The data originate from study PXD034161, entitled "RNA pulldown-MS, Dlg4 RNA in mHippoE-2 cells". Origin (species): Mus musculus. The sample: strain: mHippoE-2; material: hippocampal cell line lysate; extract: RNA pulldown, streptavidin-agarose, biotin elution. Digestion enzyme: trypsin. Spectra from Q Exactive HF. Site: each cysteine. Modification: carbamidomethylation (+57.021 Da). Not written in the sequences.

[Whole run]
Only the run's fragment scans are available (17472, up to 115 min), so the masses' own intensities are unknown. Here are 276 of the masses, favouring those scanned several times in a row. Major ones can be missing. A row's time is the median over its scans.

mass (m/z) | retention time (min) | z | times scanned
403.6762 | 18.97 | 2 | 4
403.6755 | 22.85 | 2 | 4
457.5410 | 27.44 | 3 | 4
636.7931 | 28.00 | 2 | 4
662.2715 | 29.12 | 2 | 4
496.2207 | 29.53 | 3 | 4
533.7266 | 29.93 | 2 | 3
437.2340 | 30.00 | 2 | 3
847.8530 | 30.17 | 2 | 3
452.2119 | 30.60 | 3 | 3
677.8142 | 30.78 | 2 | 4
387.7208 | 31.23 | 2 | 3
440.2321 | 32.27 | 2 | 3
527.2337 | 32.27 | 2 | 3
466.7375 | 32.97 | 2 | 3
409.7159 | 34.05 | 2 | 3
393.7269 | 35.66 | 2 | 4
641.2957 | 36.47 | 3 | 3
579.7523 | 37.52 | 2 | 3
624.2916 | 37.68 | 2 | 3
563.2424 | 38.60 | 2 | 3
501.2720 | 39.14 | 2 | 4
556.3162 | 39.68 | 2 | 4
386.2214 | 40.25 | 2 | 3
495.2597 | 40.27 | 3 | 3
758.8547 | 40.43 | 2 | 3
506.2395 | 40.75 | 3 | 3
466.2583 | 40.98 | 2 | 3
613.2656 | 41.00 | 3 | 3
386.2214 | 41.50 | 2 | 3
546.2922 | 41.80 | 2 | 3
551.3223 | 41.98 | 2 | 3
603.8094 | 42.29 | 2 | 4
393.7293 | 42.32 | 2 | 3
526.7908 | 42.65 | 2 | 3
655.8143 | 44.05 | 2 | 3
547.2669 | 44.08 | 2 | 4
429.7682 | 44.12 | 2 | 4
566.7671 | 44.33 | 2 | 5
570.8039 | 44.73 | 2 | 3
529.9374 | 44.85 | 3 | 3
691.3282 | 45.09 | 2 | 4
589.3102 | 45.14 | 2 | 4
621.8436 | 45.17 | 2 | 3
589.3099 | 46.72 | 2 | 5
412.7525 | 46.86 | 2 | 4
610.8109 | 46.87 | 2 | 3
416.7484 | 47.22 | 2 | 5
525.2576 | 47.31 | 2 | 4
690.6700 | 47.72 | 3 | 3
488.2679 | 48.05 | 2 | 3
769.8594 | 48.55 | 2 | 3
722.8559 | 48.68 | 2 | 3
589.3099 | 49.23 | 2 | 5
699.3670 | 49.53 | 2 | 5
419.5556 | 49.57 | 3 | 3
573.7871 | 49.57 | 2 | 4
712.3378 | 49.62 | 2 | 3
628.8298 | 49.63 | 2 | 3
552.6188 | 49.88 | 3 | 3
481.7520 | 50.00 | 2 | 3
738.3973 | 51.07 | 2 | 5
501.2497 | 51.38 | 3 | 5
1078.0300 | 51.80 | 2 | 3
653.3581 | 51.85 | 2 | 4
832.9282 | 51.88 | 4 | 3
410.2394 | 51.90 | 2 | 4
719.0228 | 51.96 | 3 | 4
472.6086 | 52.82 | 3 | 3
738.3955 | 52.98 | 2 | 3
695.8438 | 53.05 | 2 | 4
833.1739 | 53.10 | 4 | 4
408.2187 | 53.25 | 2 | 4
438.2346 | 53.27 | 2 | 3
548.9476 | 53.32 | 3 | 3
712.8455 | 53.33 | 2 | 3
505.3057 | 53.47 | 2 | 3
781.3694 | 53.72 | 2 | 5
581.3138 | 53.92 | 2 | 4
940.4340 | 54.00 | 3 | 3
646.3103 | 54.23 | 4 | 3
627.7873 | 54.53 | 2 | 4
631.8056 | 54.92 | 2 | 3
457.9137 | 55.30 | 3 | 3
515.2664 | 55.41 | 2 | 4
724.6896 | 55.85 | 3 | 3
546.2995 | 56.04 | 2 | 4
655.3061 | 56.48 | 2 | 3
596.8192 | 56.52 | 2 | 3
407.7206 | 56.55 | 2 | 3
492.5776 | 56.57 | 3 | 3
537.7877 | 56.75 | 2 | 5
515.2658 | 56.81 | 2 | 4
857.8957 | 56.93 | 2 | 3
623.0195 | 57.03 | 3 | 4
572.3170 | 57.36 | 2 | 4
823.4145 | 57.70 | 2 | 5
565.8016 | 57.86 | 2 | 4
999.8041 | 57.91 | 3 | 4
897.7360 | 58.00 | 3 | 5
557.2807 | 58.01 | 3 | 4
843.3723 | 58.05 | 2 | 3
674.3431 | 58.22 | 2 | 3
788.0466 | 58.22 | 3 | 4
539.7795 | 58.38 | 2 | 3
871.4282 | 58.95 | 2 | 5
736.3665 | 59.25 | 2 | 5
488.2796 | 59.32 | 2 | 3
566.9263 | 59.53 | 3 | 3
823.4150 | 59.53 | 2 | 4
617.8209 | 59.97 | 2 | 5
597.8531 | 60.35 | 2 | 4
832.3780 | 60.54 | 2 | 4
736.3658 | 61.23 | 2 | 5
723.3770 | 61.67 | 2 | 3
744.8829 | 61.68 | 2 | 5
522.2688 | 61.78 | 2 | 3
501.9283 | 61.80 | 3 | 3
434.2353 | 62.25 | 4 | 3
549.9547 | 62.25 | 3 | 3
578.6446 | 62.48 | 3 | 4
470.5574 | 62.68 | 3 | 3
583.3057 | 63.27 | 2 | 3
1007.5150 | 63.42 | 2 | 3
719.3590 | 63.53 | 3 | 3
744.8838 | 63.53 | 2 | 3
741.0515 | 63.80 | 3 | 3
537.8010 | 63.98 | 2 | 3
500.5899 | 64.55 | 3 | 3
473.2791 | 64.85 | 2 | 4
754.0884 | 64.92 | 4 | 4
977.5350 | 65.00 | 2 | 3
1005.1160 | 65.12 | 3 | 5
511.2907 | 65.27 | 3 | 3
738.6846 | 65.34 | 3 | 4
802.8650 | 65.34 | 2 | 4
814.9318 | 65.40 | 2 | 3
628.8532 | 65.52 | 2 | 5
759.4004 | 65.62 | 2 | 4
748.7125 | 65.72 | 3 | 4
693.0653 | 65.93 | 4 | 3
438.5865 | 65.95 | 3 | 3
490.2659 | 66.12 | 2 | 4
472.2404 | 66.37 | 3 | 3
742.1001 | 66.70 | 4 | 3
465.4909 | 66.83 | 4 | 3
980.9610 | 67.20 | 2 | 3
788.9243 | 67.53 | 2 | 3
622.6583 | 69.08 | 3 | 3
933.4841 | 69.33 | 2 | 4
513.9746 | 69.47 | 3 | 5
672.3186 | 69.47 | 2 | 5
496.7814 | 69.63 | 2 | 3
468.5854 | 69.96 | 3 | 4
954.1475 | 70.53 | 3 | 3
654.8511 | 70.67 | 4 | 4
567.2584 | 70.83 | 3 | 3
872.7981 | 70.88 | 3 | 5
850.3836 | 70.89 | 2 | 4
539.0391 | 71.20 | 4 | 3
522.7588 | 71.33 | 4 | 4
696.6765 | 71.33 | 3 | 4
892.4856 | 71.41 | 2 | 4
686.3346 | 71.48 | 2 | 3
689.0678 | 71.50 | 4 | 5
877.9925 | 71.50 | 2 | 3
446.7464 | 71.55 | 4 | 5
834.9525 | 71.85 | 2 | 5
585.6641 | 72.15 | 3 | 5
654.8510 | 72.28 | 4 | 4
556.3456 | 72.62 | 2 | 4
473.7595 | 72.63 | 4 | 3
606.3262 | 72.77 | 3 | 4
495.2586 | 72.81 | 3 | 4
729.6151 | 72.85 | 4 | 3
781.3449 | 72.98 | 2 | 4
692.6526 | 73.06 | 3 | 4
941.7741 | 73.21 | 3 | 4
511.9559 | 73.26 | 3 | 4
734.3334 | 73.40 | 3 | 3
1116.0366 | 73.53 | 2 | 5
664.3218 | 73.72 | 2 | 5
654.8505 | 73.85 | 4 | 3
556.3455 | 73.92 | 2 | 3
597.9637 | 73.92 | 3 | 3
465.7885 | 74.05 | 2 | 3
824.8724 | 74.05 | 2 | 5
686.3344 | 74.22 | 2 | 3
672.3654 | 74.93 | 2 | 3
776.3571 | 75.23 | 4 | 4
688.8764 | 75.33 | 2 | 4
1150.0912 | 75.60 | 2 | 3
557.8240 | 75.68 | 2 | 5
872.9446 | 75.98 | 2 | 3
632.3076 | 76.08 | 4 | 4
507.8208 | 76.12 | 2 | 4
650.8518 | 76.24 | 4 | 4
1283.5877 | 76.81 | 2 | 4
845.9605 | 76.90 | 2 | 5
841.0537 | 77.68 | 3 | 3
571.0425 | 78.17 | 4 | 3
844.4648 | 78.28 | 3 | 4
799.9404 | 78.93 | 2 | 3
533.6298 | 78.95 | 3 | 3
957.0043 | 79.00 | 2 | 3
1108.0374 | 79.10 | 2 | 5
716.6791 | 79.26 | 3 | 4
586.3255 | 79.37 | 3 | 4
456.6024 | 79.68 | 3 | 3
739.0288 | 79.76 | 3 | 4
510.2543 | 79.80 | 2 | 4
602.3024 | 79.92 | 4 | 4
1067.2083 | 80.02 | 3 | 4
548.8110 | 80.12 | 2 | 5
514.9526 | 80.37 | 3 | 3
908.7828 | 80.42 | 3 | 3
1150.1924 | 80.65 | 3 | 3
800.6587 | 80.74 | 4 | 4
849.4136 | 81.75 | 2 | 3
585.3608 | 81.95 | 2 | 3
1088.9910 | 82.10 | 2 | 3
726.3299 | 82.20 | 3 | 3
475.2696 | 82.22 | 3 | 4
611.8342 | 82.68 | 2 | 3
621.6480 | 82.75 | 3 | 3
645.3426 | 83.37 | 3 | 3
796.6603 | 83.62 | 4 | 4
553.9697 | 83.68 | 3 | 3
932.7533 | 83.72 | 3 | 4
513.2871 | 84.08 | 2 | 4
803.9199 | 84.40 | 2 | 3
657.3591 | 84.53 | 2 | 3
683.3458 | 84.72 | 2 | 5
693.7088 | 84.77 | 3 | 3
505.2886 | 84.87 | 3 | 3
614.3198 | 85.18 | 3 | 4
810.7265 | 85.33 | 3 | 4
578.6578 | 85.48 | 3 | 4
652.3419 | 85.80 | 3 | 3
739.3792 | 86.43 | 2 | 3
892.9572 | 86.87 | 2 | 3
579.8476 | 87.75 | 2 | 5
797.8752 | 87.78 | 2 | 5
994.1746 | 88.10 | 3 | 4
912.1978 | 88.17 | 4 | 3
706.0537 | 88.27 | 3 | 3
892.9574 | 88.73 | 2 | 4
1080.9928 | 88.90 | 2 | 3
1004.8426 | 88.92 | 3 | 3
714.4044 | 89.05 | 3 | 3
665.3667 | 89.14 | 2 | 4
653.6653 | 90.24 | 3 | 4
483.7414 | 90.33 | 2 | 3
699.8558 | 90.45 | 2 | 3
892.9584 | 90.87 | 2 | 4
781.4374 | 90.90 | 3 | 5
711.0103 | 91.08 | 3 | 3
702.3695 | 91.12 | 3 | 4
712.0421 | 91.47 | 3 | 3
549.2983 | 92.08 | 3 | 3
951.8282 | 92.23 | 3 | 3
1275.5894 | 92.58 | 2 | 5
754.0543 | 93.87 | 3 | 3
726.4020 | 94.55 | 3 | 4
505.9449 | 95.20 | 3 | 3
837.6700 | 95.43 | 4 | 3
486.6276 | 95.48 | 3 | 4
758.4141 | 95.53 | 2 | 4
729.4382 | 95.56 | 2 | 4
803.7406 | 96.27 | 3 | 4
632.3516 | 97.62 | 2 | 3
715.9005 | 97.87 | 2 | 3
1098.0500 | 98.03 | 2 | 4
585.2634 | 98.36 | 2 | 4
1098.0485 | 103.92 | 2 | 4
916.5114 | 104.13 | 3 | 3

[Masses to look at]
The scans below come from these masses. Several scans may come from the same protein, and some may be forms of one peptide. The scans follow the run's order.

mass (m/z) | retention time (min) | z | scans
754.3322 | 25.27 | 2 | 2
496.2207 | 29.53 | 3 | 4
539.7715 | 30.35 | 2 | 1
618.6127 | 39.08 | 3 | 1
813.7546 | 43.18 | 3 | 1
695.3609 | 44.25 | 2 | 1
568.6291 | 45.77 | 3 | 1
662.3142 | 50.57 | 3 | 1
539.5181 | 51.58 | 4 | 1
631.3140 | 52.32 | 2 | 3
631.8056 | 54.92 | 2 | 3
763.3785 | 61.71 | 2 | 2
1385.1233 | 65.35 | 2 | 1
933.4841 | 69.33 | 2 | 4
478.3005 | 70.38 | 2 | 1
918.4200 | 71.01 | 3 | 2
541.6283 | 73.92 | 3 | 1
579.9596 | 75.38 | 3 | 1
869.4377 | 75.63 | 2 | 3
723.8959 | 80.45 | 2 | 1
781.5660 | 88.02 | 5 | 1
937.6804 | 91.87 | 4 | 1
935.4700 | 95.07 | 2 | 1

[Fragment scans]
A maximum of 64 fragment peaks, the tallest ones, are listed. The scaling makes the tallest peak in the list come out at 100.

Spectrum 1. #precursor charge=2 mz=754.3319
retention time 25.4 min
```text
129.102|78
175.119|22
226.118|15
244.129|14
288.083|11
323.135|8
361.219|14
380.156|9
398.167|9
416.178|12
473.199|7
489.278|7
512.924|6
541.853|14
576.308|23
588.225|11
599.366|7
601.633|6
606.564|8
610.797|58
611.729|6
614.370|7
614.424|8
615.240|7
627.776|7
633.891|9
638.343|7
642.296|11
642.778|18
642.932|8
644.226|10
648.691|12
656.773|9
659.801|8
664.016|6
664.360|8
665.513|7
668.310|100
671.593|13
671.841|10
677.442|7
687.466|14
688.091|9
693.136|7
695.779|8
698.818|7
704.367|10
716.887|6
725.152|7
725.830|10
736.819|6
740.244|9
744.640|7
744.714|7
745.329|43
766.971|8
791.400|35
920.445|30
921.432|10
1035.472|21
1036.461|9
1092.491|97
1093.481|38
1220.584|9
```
Rank 1: GN[Deamidated]DKGDESQSQSVR - 99%
Source protein: Target of EGR1 protein 1 (Toe1, Q9D2E2)
Annotation:
668.31: y12^2+
1092.49: y10
610.80: y11^2+
745.33: precursor-H2O^2+
791.40: y7
920.45: y8
576.31: y5
175.12: y1
1035.47: y9
244.13: internal-DK
361.22: y3
416.18: b4
588.23: b6
288.08: b3
725.83: y13^2+
704.37: y6
1220.58: y11
398.17: b4-H2O
659.80: y12-NH3^2+
489.28: y4
473.20: b5

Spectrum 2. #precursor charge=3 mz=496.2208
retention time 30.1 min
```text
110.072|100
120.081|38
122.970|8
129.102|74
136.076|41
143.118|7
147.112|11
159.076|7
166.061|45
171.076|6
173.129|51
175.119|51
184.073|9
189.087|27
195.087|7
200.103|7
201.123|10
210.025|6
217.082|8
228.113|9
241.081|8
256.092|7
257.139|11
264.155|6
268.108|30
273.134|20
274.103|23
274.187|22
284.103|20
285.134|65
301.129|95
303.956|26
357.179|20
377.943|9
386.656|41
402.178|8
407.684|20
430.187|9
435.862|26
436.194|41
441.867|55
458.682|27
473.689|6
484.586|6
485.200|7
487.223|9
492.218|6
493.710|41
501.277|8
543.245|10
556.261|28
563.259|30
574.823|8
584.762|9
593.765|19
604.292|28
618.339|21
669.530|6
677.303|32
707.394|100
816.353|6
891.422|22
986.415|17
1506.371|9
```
Rank 1: no peptide assigned

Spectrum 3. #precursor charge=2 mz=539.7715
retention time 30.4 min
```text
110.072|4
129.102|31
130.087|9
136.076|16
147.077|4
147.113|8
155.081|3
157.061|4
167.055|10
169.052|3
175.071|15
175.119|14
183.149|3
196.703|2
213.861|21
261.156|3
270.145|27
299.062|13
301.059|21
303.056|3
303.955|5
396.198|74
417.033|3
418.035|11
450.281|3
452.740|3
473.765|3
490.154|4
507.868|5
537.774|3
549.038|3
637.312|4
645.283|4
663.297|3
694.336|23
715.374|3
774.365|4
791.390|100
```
Rank 1: SSLPGSTTSNK - 99%
Source protein: Trinucleotide repeat-containing gene 6B protein (Tnrc6b, Q8BKI2)
Annotation:
791.39: y8
396.20: y8^2+
129.10: y1-H2O
270.15: b3-H2O
694.34: y7
175.07: b2
130.09: y1-NH3
147.11: y1
774.37: y8-NH3
157.06: b2-H2O
147.08: a2
637.31: y6
452.74: y9^2+
155.08: internal-PG
261.16: y2

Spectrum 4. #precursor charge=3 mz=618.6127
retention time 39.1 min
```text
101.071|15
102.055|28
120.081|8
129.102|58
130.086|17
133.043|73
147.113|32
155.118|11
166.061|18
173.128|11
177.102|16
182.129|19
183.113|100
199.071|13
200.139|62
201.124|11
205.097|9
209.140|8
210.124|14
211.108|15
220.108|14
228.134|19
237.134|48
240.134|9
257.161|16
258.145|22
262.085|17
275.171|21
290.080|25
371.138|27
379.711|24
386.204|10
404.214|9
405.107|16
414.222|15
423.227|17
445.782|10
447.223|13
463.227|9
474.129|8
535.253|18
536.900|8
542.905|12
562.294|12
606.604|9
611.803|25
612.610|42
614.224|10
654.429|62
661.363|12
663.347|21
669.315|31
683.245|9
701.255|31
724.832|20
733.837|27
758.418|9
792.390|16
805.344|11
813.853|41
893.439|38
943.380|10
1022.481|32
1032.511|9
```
Rank 1: QVCEDSLETEKMEQK - 99%
Source protein: Target of EGR1 protein 1 (Toe1, Q9D2E2)
Annotation:
183.11: internal-SL-H2O
133.04: C(cam) immonium
200.14: a2
129.10: y1-H2O
612.61: precursor-H2O^3+
813.85: y13^2+
893.44: y7
147.11: y1
1022.48: y8
669.32: y11^2+
701.26: b6-H2O
102.06: E immonium
733.84: y12^2+
371.14: b3-NH3
290.08: internal-CE
611.80: y10^2+
258.15: y2-NH3
663.35: y5
275.17: y2
724.83: y12-H2O^2+
228.13: b2
535.25: y4
262.09: internal-CE-CO
130.09: y1-NH3
405.11: internal-CED
257.16: y2-H2O
792.39: y6
101.07: a1
211.11: b2-NH3
210.12: b2-H2O
447.22: y7^2+
542.91: y13^3+
173.13: internal-SL-CO
805.34: y13-NH3^2+
201.12: internal-SL
614.22: b5-H2O
943.38: b8-H2O
386.20: y3-H2O
404.21: y3

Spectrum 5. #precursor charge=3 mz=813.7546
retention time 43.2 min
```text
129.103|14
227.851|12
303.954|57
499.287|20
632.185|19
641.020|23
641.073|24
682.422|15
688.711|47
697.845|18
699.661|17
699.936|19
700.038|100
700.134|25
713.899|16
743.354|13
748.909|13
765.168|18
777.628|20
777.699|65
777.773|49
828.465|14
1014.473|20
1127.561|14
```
Rank 1: KRSLQSQPGTQTLAEAEDGPPTK - 90%
Source protein: Target of EGR1 protein 1 (Toe1, Q9D2E2)
Annotation:
499.29: y5
1014.47: y10
129.10: y1-H2O
1127.56: y11
828.47: b7
748.91: b14^2+
743.35: y7

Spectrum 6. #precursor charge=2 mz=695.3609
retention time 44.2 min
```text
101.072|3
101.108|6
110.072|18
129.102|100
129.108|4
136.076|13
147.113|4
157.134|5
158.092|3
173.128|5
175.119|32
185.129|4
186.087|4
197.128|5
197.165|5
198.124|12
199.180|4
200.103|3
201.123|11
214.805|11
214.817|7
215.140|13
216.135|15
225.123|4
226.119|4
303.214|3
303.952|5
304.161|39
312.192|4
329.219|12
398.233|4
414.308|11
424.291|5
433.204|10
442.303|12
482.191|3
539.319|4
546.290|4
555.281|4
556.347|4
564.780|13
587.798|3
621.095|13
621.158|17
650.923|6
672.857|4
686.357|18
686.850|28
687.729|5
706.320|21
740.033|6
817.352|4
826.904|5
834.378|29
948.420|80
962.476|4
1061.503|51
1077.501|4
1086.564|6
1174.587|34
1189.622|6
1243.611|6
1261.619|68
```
Rank 1: KSLLNQCIEER - 99%
Source protein: Target of EGR1 protein 1 (Toe1, Q9D2E2)
Annotation:
948.42: y7
1261.62: y10
1061.50: y8
304.16: y2
1174.59: y9
175.12: y1
834.38: y6
686.85: precursor-NH3^2+
706.32: y5
686.36: precursor-H2O^2+
216.14: b2
329.22: b3
442.30: b4
198.12: b2-H2O
414.31: a4
201.12: internal-SL
433.20: y3
1086.56: b9
1243.61: y10-H2O
101.11: a1
424.29: b4-H2O
173.13: internal-SL-CO
556.35: b5
539.32: b5-NH3
312.19: b3-NH3
817.35: y6-NH3
546.29: y4
587.80: y9^2+
158.09: y1-NH3
101.07: Q immonium

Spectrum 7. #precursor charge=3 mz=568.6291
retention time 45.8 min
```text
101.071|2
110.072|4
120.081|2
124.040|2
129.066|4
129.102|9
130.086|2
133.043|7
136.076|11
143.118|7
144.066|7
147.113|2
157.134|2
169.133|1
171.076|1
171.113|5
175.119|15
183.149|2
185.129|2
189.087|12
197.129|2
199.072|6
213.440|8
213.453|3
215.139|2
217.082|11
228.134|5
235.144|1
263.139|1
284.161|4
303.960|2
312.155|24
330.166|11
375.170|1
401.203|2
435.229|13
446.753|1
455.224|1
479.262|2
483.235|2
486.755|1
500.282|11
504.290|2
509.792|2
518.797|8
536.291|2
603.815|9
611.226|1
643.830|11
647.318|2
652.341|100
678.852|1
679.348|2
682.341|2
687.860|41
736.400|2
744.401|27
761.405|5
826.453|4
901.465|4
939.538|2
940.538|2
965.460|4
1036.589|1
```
Rank 1: DTLAPGQERPYSTIR - 99%
Source protein: Proline-, glutamic acid- and leucine-rich protein 1 (Pelp1, Q9DBD5)
Annotation:
652.34: y11^2+
687.86: y12^2+
744.40: y13^2+
312.16: b3-H2O
175.12: y1
189.09: a2
217.08: b2
330.17: b3
643.83: y11-NH3^2+
136.08: Y immonium
603.82: y10^2+
199.07: b2-H2O
101.07: Q immonium
197.13: internal-TL-H2O
215.14: internal-TL
401.20: b4
185.13: internal-LA
157.13: internal-LA-CO
736.40: y6
679.35: y12-NH3^2+
678.85: y12-H2O^2+
446.75: y7^2+
Further peaks fit a co-eluting peptide: VAGM[Oxidation]LM[Oxidation]PLDR [z=2] - b2 171.11, b3 228.13, b4 375.17, y4 500.28, y5 647.32

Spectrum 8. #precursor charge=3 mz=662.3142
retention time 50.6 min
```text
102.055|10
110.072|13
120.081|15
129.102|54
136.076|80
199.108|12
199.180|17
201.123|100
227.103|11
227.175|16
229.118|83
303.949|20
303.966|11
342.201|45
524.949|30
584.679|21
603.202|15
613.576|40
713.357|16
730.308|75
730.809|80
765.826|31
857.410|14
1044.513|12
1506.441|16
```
Rank 1: DIILAPESCEGSPSSAHSK - 90%
Source protein: Lethal(2) giant larvae protein homolog 1 (Llgl1, Q80Y17)
Annotation:
201.12: a2
229.12: b2
730.81: y14^2+ isotope
730.31: y14^2+
129.10: y1-H2O
342.20: b3
765.83: y15^2+
199.18: internal-II-CO
227.18: internal-II
713.36: y7
603.20: internal-PESCE
857.41: y9
110.07: H immonium
199.11: internal-PE-CO
227.10: internal-PE
102.06: E immonium

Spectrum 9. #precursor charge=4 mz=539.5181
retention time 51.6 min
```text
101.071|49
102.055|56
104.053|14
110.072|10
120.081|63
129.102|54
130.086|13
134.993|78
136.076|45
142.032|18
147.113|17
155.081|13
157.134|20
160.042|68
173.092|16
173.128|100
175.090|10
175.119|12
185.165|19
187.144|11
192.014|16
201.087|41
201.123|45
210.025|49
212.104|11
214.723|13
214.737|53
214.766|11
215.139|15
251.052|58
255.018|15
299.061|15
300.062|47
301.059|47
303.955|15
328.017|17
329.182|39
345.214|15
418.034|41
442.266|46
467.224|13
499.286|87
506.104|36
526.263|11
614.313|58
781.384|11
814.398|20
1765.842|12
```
Rank 1: SLQSQPGTQTLAEAEDGPPTK - 90%
Source protein: Target of EGR1 protein 1 (Toe1, Q9D2E2)
Annotation:
173.13: a2
499.29: y5
614.31: y6
102.06: E immonium
129.10: y1-H2O
101.07: Q immonium
442.27: y4
201.12: b2
329.18: b3
814.40: y8
147.11: y1
345.21: y3
130.09: y1-NH3
781.38: b8-H2O
526.26: b5-H2O

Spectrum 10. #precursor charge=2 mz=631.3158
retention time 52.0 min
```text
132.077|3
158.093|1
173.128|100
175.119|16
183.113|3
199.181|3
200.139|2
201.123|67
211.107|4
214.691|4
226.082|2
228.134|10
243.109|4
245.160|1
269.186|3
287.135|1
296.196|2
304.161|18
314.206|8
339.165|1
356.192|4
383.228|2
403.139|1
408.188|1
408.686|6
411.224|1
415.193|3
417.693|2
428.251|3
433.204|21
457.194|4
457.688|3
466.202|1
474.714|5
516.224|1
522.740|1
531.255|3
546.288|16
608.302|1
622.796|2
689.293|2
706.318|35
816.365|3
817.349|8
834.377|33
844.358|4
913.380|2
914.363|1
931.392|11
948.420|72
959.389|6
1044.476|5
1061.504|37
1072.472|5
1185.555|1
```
Relative to scan 6, the neutral mass is about 128.09 Da lighter. Shared peaks include scan 6's y1, y2, y3, y4, y5, y6, y7 and y8. Shifted by that mass: scan 6's b3 to 201.12 (b2 here), b4 to 314.21 (b3 here), b5 to 428.25 (b4 here).
Rank 1: SLLNQCIEER - 99%
Source protein: Target of EGR1 protein 1 (Toe1, Q9D2E2)
Annotation:
173.13: a2
948.42: y7
201.12: b2
1061.50: y8
706.32: y5
834.38: y6
433.20: y3
304.16: y2
546.29: y4
175.12: y1
931.39: y7-NH3
228.13: internal-LN
817.35: y6-NH3
314.21: b3
408.69: y6-H2O^2+
1044.48: y8-NH3
474.71: y7^2+
356.19: internal-LNQ
243.11: internal-NQ
531.26: y8^2+
816.37: y6-H2O
415.19: y3-H2O
183.11: b2-H2O
428.25: b4
296.20: b3-H2O
417.69: y6^2+
689.29: y5-NH3
200.14: internal-LN-CO
622.80: precursor-NH3^2+
287.14: y2-NH3
403.14: internal-NQC
466.20: y7-NH3^2+
516.22: internal-LNQC
522.74: y8-NH3^2+
411.22: b4-NH3
158.09: y1-NH3

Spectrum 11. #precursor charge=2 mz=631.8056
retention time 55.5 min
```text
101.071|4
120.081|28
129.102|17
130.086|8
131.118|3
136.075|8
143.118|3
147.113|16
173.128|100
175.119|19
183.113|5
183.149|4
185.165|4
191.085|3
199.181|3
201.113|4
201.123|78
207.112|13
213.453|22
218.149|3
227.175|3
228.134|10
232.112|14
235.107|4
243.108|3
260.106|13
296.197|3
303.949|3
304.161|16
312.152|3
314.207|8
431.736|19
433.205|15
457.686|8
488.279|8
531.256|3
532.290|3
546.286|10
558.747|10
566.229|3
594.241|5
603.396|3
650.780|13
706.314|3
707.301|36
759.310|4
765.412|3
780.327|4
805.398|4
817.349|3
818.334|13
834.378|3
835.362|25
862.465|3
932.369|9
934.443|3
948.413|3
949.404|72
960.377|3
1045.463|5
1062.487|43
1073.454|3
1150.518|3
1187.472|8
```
Against scan 10, the neutral mass is about 0.98 Da heavier. Recurring here: scan 10's b2, b3, y1, y2, y3, y4 and y5. Shifted by that mass: that scan's y6 to 835.36, y7 to 949.40, y8 to 1062.49.
Rank 1: SLLNQ[Deamidated]CIEER - 90%
Source protein: Target of EGR1 protein 1 (Toe1, Q9D2E2)
Annotation:
173.13: a2
201.12: b2
949.40: y7
1062.49: y8
835.36: y6
175.12: y1
304.16: y2
433.21: y3
818.33: y6-NH3
228.13: internal-LN
546.29: y4
932.37: y7-NH3
314.21: b3
1045.46: y8-NH3
183.11: b2-H2O
296.20: b3-H2O
199.18: internal-LL-CO
817.35: y6-H2O
706.31: y5
227.18: internal-LL

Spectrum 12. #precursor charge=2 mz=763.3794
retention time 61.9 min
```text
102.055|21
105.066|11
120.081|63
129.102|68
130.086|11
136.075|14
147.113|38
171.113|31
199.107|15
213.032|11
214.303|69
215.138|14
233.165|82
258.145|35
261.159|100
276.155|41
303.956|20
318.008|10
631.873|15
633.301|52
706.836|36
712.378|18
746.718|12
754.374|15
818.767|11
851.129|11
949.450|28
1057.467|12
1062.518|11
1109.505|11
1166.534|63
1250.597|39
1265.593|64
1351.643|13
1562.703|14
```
Rank 1: unknown

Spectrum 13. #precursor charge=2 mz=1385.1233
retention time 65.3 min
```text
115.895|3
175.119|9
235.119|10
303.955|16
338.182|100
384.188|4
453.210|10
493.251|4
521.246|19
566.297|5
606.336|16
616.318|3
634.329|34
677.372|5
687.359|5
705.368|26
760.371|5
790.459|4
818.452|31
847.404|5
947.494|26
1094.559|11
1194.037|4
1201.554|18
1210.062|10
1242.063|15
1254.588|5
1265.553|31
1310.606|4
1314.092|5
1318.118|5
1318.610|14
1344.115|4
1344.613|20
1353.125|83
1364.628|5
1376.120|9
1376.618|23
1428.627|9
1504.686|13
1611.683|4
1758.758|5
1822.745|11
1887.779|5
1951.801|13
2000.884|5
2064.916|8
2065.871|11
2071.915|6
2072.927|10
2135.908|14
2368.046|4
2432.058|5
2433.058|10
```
Rank 1: AAGSPHLALEFCSYPSSM[Oxidation]SGHIDYR - 99%
Source protein: Target of EGR1 protein 1 (Toe1, Q9D2E2)
Annotation:
338.18: y2
1353.13: precursor-CH4SO^2+
634.33: b7
818.45: b9
1265.55: y11
705.37: b8
947.49: b10
1376.62: precursor-NH3^2+
521.25: b6
1201.55: y11-CH4SO
606.34: a7
1242.06: y21^2+
2135.91: y18
1504.69: b14
1951.80: y16
1094.56: b11
1822.75: y15
1210.06: y21-CH4SO^2+
453.21: y3
235.12: internal-PH
2433.06: b23 isotope
2072.93: y18-CH4SO isotope
1376.12: precursor-H2O^2+
1428.63: y12
175.12: y1
2071.92: y18-CH4SO
1254.59: b12
677.37: a8
760.37: y6
1364.63: y12-CH4SO
2432.06: b23
687.36: b8-H2O
566.30: y4
1758.76: y15-CH4SO
847.40: y7
2000.88: y17-CH4SO
1314.09: y23^2+
2368.05: y20-H2O
493.25: a6
384.19: b5
790.46: a9
1611.68: y14-CH4SO
616.32: b7-H2O

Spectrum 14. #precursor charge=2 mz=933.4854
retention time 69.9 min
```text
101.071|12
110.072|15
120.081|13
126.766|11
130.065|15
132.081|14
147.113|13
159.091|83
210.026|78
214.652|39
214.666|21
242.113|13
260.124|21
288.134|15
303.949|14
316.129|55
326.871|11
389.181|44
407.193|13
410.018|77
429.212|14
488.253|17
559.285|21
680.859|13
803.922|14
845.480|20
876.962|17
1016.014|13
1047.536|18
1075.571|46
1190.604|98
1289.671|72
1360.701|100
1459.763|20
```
Rank 1: TASFVAVDTELSGLGDRK - 90%
Source protein: Target of EGR1 protein 1 (Toe1, Q9D2E2)
Annotation:
1360.70: y13
1190.60: y11
1289.67: y12
1075.57: y10
389.18: b4-H2O
559.29: b6-H2O
260.12: b3
1459.76: y14
845.48: y8
488.25: b5-H2O
803.92: y15^2+
680.86: y13^2+
242.11: b3-H2O
120.08: F immonium
147.11: y1
407.19: b4

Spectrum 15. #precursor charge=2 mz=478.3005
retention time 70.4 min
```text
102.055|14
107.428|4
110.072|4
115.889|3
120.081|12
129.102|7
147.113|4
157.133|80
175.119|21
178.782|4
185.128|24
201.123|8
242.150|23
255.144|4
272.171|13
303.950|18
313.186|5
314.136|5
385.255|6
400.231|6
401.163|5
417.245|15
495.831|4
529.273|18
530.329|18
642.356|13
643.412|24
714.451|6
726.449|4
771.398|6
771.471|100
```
Rank 1: ALGALLLER - 99%
Source protein: CDK5 regulatory subunit-associated protein 2 (Cdk5rap2, Q8K389)
Annotation:
771.47: y7
157.13: a2
185.13: b2
643.41: y5
242.15: b3
175.12: y1
530.33: y4
417.25: y3
102.06: E immonium
714.45: y6
313.19: b4

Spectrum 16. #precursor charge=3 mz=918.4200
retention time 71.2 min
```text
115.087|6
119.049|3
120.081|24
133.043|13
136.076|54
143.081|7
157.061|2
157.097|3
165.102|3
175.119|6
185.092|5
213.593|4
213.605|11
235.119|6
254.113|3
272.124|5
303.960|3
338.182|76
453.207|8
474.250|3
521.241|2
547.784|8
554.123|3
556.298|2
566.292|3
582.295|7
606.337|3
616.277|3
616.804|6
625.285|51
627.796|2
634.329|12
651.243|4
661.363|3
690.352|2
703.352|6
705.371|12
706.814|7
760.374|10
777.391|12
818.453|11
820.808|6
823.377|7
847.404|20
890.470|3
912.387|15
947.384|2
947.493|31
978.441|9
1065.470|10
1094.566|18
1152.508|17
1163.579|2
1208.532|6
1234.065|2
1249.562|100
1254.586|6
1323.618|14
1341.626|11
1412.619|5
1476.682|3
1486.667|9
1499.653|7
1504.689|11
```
Relative to scan 13, the neutral mass is about 15.99 Da lighter. The peaks in common include that scan's b12, b14, y1, y2, y3, y4, y6 and y7. Shifted by that mass, divided by the ion's charge: scan 13's y11 to 1249.56, y12 to 1412.62, y21^2+ to 1234.07.
Rank 1: AAGSPHLALEFCSYPSSMSGHIDYR - 99%
Source protein: Target of EGR1 protein 1 (Toe1, Q9D2E2)
Annotation:
1249.56: y11
338.18: y2
136.08: Y immonium
625.29: y11^2+
947.49: b10
120.08: F immonium
847.40: y7
1094.57: b11
1152.51: y10
1323.62: b13-H2O
133.04: C(cam) immonium
705.37: b8
634.33: b7
1341.63: b13
1504.69: b14
818.45: b9
760.37: y6
1065.47: y9
1486.67: b14-H2O
978.44: y8
547.78: b11^2+
453.21: y3
1499.65: y13
706.81: y12^2+
143.08: b2
1254.59: b12
175.12: y1
115.09: a2
1208.53: b23^2+
235.12: internal-PH
703.35: y5
185.09: internal-SP
1412.62: y12
272.12: internal-PSS
566.29: y4
1476.68: a14
254.11: internal-PSS-H2O
616.28: y11-H2O^2+
606.34: a7
474.25: b10^2+
157.10: internal-SP-CO
661.36: internal-PHLALE
1234.07: y21^2+
627.80: b12^2+
521.24: b6

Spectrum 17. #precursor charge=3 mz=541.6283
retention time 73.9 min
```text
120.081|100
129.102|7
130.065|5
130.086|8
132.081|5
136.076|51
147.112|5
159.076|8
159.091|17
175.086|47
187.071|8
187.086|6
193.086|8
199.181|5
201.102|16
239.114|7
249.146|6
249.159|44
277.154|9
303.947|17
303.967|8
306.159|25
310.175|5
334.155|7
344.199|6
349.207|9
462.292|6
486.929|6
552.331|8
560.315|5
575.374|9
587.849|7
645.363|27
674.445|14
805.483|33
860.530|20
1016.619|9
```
Rank 1: FWDASGVALRPLYK - 99%
Source protein: Lethal(2) giant larvae protein homolog 1 (Llgl1, Q80Y17)
Annotation:
120.08: F immonium
136.08: Y immonium
249.16: internal-LY-CO
645.36: y12^2+
306.16: a2
860.53: y7
159.09: W immonium
1016.62: y9
277.15: internal-LY
130.09: y1-NH3
187.07: internal-DA
552.33: y10^2+
159.08: internal-AS
334.16: b2
129.10: y1-H2O
587.85: y11^2+
310.18: y2
147.11: y1

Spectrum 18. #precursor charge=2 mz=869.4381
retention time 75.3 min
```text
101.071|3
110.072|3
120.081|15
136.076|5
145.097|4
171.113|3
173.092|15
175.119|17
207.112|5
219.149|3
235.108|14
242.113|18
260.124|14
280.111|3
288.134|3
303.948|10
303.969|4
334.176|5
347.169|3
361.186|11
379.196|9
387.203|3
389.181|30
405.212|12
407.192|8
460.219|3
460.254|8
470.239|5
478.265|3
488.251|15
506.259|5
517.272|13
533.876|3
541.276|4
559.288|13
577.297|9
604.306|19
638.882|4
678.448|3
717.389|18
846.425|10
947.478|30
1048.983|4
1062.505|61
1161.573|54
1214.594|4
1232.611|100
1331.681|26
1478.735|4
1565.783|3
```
Against scan 14, the neutral mass is about 128.09 Da lighter. Recurring here: that scan's b3 and b4. Moved by the same mass: scan 14's y8 to 717.39 (y7 here), y10 to 947.48 (y9 here), y11 to 1062.51 (y10 here), y12 to 1161.57 (y11 here), y13 to 1232.61 (y12 here).
Rank 1: TASFVAVDTELSGLGDR - 99%
Source protein: Target of EGR1 protein 1 (Toe1, Q9D2E2)
Annotation:
1232.61: y12
1062.51: y10
1161.57: y11
947.48: y9
389.18: b4-H2O
1331.68: y13
604.31: y6
242.11: b3-H2O
717.39: y7
175.12: y1
173.09: b2
120.08: F immonium
488.25: b5-H2O
260.12: b3
235.11: internal-SF
559.29: b6-H2O
517.27: y5
405.21: internal-ASFV
846.43: y8
577.30: b6
379.20: a4
407.19: b4
460.25: y4
506.26: b5
207.11: internal-SF-CO
334.18: internal-SFV
145.10: a2
1478.74: y14
1214.59: y12-H2O
347.17: y3
1565.78: y15
478.27: a5
171.11: internal-VA

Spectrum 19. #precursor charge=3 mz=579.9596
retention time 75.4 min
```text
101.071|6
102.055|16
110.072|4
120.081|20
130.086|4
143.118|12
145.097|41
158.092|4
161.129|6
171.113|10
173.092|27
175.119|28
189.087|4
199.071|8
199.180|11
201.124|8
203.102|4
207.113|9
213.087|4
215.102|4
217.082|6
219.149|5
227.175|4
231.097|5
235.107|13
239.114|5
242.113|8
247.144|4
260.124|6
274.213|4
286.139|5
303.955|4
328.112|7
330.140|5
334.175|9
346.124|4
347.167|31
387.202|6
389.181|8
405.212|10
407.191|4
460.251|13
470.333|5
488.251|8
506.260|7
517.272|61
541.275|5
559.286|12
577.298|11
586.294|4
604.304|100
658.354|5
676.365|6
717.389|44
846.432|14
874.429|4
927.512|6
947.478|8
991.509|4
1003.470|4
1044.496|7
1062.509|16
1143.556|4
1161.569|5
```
Same neutral mass as scan 18, at another charge and at about the same time. Shared peaks include that scan's y4, y5, y6, y7, y8, y9, y10 and y11.
Rank 1: TASFVAVDTELSGLGDR - 99%
Source protein: Target of EGR1 protein 1 (Toe1, Q9D2E2)
Annotation:
604.30: y6
517.27: y5
717.39: y7
145.10: a2
347.17: y3
175.12: y1
173.09: b2
120.08: F immonium
102.06: E immonium
1062.51: y10
846.43: y8
460.25: y4
235.11: internal-SF
559.29: b6-H2O
143.12: internal-VA-CO
577.30: b6
405.21: internal-ASFV
171.11: internal-VA
334.18: internal-SFV
207.11: internal-SF-CO
389.18: b4-H2O
947.48: y9
199.07: internal-DT-H2O
242.11: b3-H2O
488.25: b5-H2O
201.12: internal-LS
328.11: internal-DTE-H2O
1044.50: y10-H2O
506.26: b5
676.37: b7
260.12: b3
217.08: internal-DT
330.14: y3-NH3
286.14: internal-AVD
231.10: internal-TE
219.15: internal-FV-CO
658.35: b7-H2O
1161.57: y11
158.09: y1-NH3
586.29: y6-H2O
346.12: internal-DTE
213.09: internal-TE-H2O
247.14: internal-FV
215.10: internal-VD
203.10: internal-TE-CO
189.09: internal-DT-CO
874.43: b9-H2O
1143.56: y11-H2O
407.19: b4
1003.47: b10-H2O

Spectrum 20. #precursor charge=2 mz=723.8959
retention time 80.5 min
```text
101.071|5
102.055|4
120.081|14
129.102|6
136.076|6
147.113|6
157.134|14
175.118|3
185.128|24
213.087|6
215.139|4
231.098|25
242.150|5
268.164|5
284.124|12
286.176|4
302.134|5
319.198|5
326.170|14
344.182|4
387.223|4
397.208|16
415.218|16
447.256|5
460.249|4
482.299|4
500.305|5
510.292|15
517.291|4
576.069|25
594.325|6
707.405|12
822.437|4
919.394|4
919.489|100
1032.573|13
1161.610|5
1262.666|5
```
Rank 1: LATELPDLFQTAK - 99%
Source protein: Tight junction protein 2 (Tjp2, Q9Z0U1)
Annotation:
919.49: y8
231.10: internal-TE
185.13: b2
415.22: b4
397.21: b4-H2O
510.29: b5-H2O
120.08: F immonium
157.13: a2
326.17: internal-LPD
1032.57: y9
284.12: internal-ATE-H2O
707.41: y6
213.09: internal-PD
594.33: y5
129.10: y1-H2O
147.11: y1
302.13: internal-ATE
268.16: b3-H2O
1161.61: y10
447.26: y4
101.07: Q immonium
319.20: y3
1262.67: y11
822.44: y7
102.06: E immonium
387.22: a4
460.25: y8^2+
344.18: internal-TEL
286.18: b3

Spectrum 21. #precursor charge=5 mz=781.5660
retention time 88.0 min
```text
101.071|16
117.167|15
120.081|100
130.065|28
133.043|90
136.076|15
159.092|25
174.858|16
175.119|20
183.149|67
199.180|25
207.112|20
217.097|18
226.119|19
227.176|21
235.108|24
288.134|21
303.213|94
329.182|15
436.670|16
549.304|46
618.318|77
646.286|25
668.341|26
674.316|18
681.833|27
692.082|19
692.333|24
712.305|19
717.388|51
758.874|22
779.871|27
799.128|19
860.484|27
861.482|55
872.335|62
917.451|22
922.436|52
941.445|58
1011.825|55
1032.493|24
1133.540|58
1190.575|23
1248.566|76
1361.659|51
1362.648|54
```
Rank 1: FSAYGWCPLGPQCPQSHDIDLIIDTDEAVAEDKR - 90%
Source protein: Target of EGR1 protein 1 (Toe1, Q9D2E2)
Annotation:
120.08: F immonium
303.21: y2
133.04: C(cam) immonium
618.32: y5
1248.57: y11
872.34: b7
941.45: y25^3+
1133.54: y10
922.44: y24^3+
717.39: y6
1361.66: y12
199.18: internal-LI-CO
159.09: W immonium
235.11: b2
1032.49: y9
1190.58: y21^2+
227.18: internal-LI
288.13: b3-H2O
175.12: y1
207.11: a2
226.12: internal-PQ
712.31: b6
217.10: b2-H2O
101.07: Q immonium
136.08: Y immonium

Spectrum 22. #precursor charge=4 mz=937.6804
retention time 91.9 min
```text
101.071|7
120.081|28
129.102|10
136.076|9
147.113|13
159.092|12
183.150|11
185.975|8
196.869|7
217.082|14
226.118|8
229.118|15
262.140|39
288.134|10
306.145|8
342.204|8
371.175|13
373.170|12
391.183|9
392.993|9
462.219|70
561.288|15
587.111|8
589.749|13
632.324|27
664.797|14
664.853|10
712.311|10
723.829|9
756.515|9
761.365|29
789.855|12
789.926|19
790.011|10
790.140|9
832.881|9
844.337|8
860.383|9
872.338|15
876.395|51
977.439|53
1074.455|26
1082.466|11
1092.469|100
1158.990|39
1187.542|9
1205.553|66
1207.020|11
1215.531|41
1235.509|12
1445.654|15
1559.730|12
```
Relative to scan 21, the neutral mass is about 156.10 Da lighter. Recurring here: that scan's b6 and b7. Moved by the same mass: scan 21's y2 to 147.11 (y1 here), y5 to 462.22 (y4 here), y6 to 561.29 (y5 here), y9 to 876.40 (y8 here), y10 to 977.44 (y9 here).
Rank 1: FSAYGWCPLGPQCPQSHDIDLIIDTDEAVAEDK - 99%
Source protein: Target of EGR1 protein 1 (Toe1, Q9D2E2)
Annotation:
1092.47: y10
462.22: y4
1205.55: y11
977.44: y9
876.40: y8
1215.53: b21^2+
262.14: y2
1158.99: b20^2+
761.37: y7
120.08: F immonium
632.32: y6
1074.46: y10-H2O
561.29: y5
872.34: b7
229.12: internal-DI
217.08: internal-DT
147.11: y1
371.18: internal-CPL
373.17: y3-H2O
159.09: W immonium
1082.47: b9
1207.02: b21-NH3^2+
712.31: b6
129.10: y1-H2O
288.13: b3-H2O
136.08: Y immonium
1187.54: y11-H2O
391.18: y3
306.15: b3
226.12: internal-PQ
342.20: internal-IDL
101.07: Q immonium

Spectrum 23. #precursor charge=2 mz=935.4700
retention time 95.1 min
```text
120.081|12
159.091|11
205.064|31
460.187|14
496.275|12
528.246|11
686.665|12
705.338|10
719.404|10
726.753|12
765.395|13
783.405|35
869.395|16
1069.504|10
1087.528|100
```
Rank 1: M[Oxidation]GSPAPLLPGDLLGGGSDSI - 60%
Source protein: Trinucleotide repeat-containing gene 6B protein (Tnrc6b, Q8BKI2), if the peptide is right
Annotation:
1087.53: y12
783.41: b8
205.06: b2
460.19: b5
765.40: b8-H2O
496.28: internal-PGDLL
1069.50: y12-H2O
719.40: b8-CH4SO
705.34: y8

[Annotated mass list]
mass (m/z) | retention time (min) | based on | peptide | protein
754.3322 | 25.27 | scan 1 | GN[Deamidated]DKGDESQSQSVR | Toe1
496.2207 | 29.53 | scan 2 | unlabelled | -
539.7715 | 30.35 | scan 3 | SSLPGSTTSNK | Tnrc6b
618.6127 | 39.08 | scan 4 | QVCEDSLETEKMEQK | Toe1
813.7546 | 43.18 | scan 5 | KRSLQSQPGTQTLAEAEDGPPTK | Toe1
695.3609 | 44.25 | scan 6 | KSLLNQCIEER | Toe1
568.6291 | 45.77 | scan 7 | DTLAPGQERPYSTIR | Pelp1
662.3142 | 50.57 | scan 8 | DIILAPESCEGSPSSAHSK | Llgl1
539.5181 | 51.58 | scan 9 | SLQSQPGTQTLAEAEDGPPTK | Toe1
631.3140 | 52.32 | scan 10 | SLLNQCIEER | Toe1
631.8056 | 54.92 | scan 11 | SLLNQ[Deamidated]CIEER | Toe1
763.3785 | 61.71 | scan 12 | unlabelled | -
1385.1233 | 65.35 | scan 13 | AAGSPHLALEFCSYPSSM[Oxidation]SGHIDYR | Toe1
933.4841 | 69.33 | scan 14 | TASFVAVDTELSGLGDRK | Toe1
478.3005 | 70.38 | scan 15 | ALGALLLER | Cdk5rap2
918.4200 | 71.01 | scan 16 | AAGSPHLALEFCSYPSSMSGHIDYR | Toe1
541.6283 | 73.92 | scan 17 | FWDASGVALRPLYK | Llgl1
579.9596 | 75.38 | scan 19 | TASFVAVDTELSGLGDR | Toe1
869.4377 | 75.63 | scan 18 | TASFVAVDTELSGLGDR | Toe1
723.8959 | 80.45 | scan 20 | LATELPDLFQTAK | Tjp2
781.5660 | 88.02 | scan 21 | FSAYGWCPLGPQCPQSHDIDLIIDTDEAVAEDKR | Toe1
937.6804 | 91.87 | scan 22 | FSAYGWCPLGPQCPQSHDIDLIIDTDEAVAEDK | Toe1
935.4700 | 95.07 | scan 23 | M[Oxidation]GSPAPLLPGDLLGGGSDSI (uncertain) | Tnrc6b, if the peptide is right

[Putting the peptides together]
- Scans 1, 4, 5, 6, 9, 10, 11, 13, 14, 16, 18, 19, 21 and 22: 11 peptides of Target of EGR1 protein 1 (Toe1, Q9D2E2). These scans cover residues 57-84, 161-174, 260-284, 304-337 and 347-384 of its 511 residues.
- Scans 8 and 17: 2 peptides of Lethal(2) giant larvae protein homolog 1 (Llgl1, Q80Y17). These scans cover residues 458-471 and 975-993 of its 1036 residues.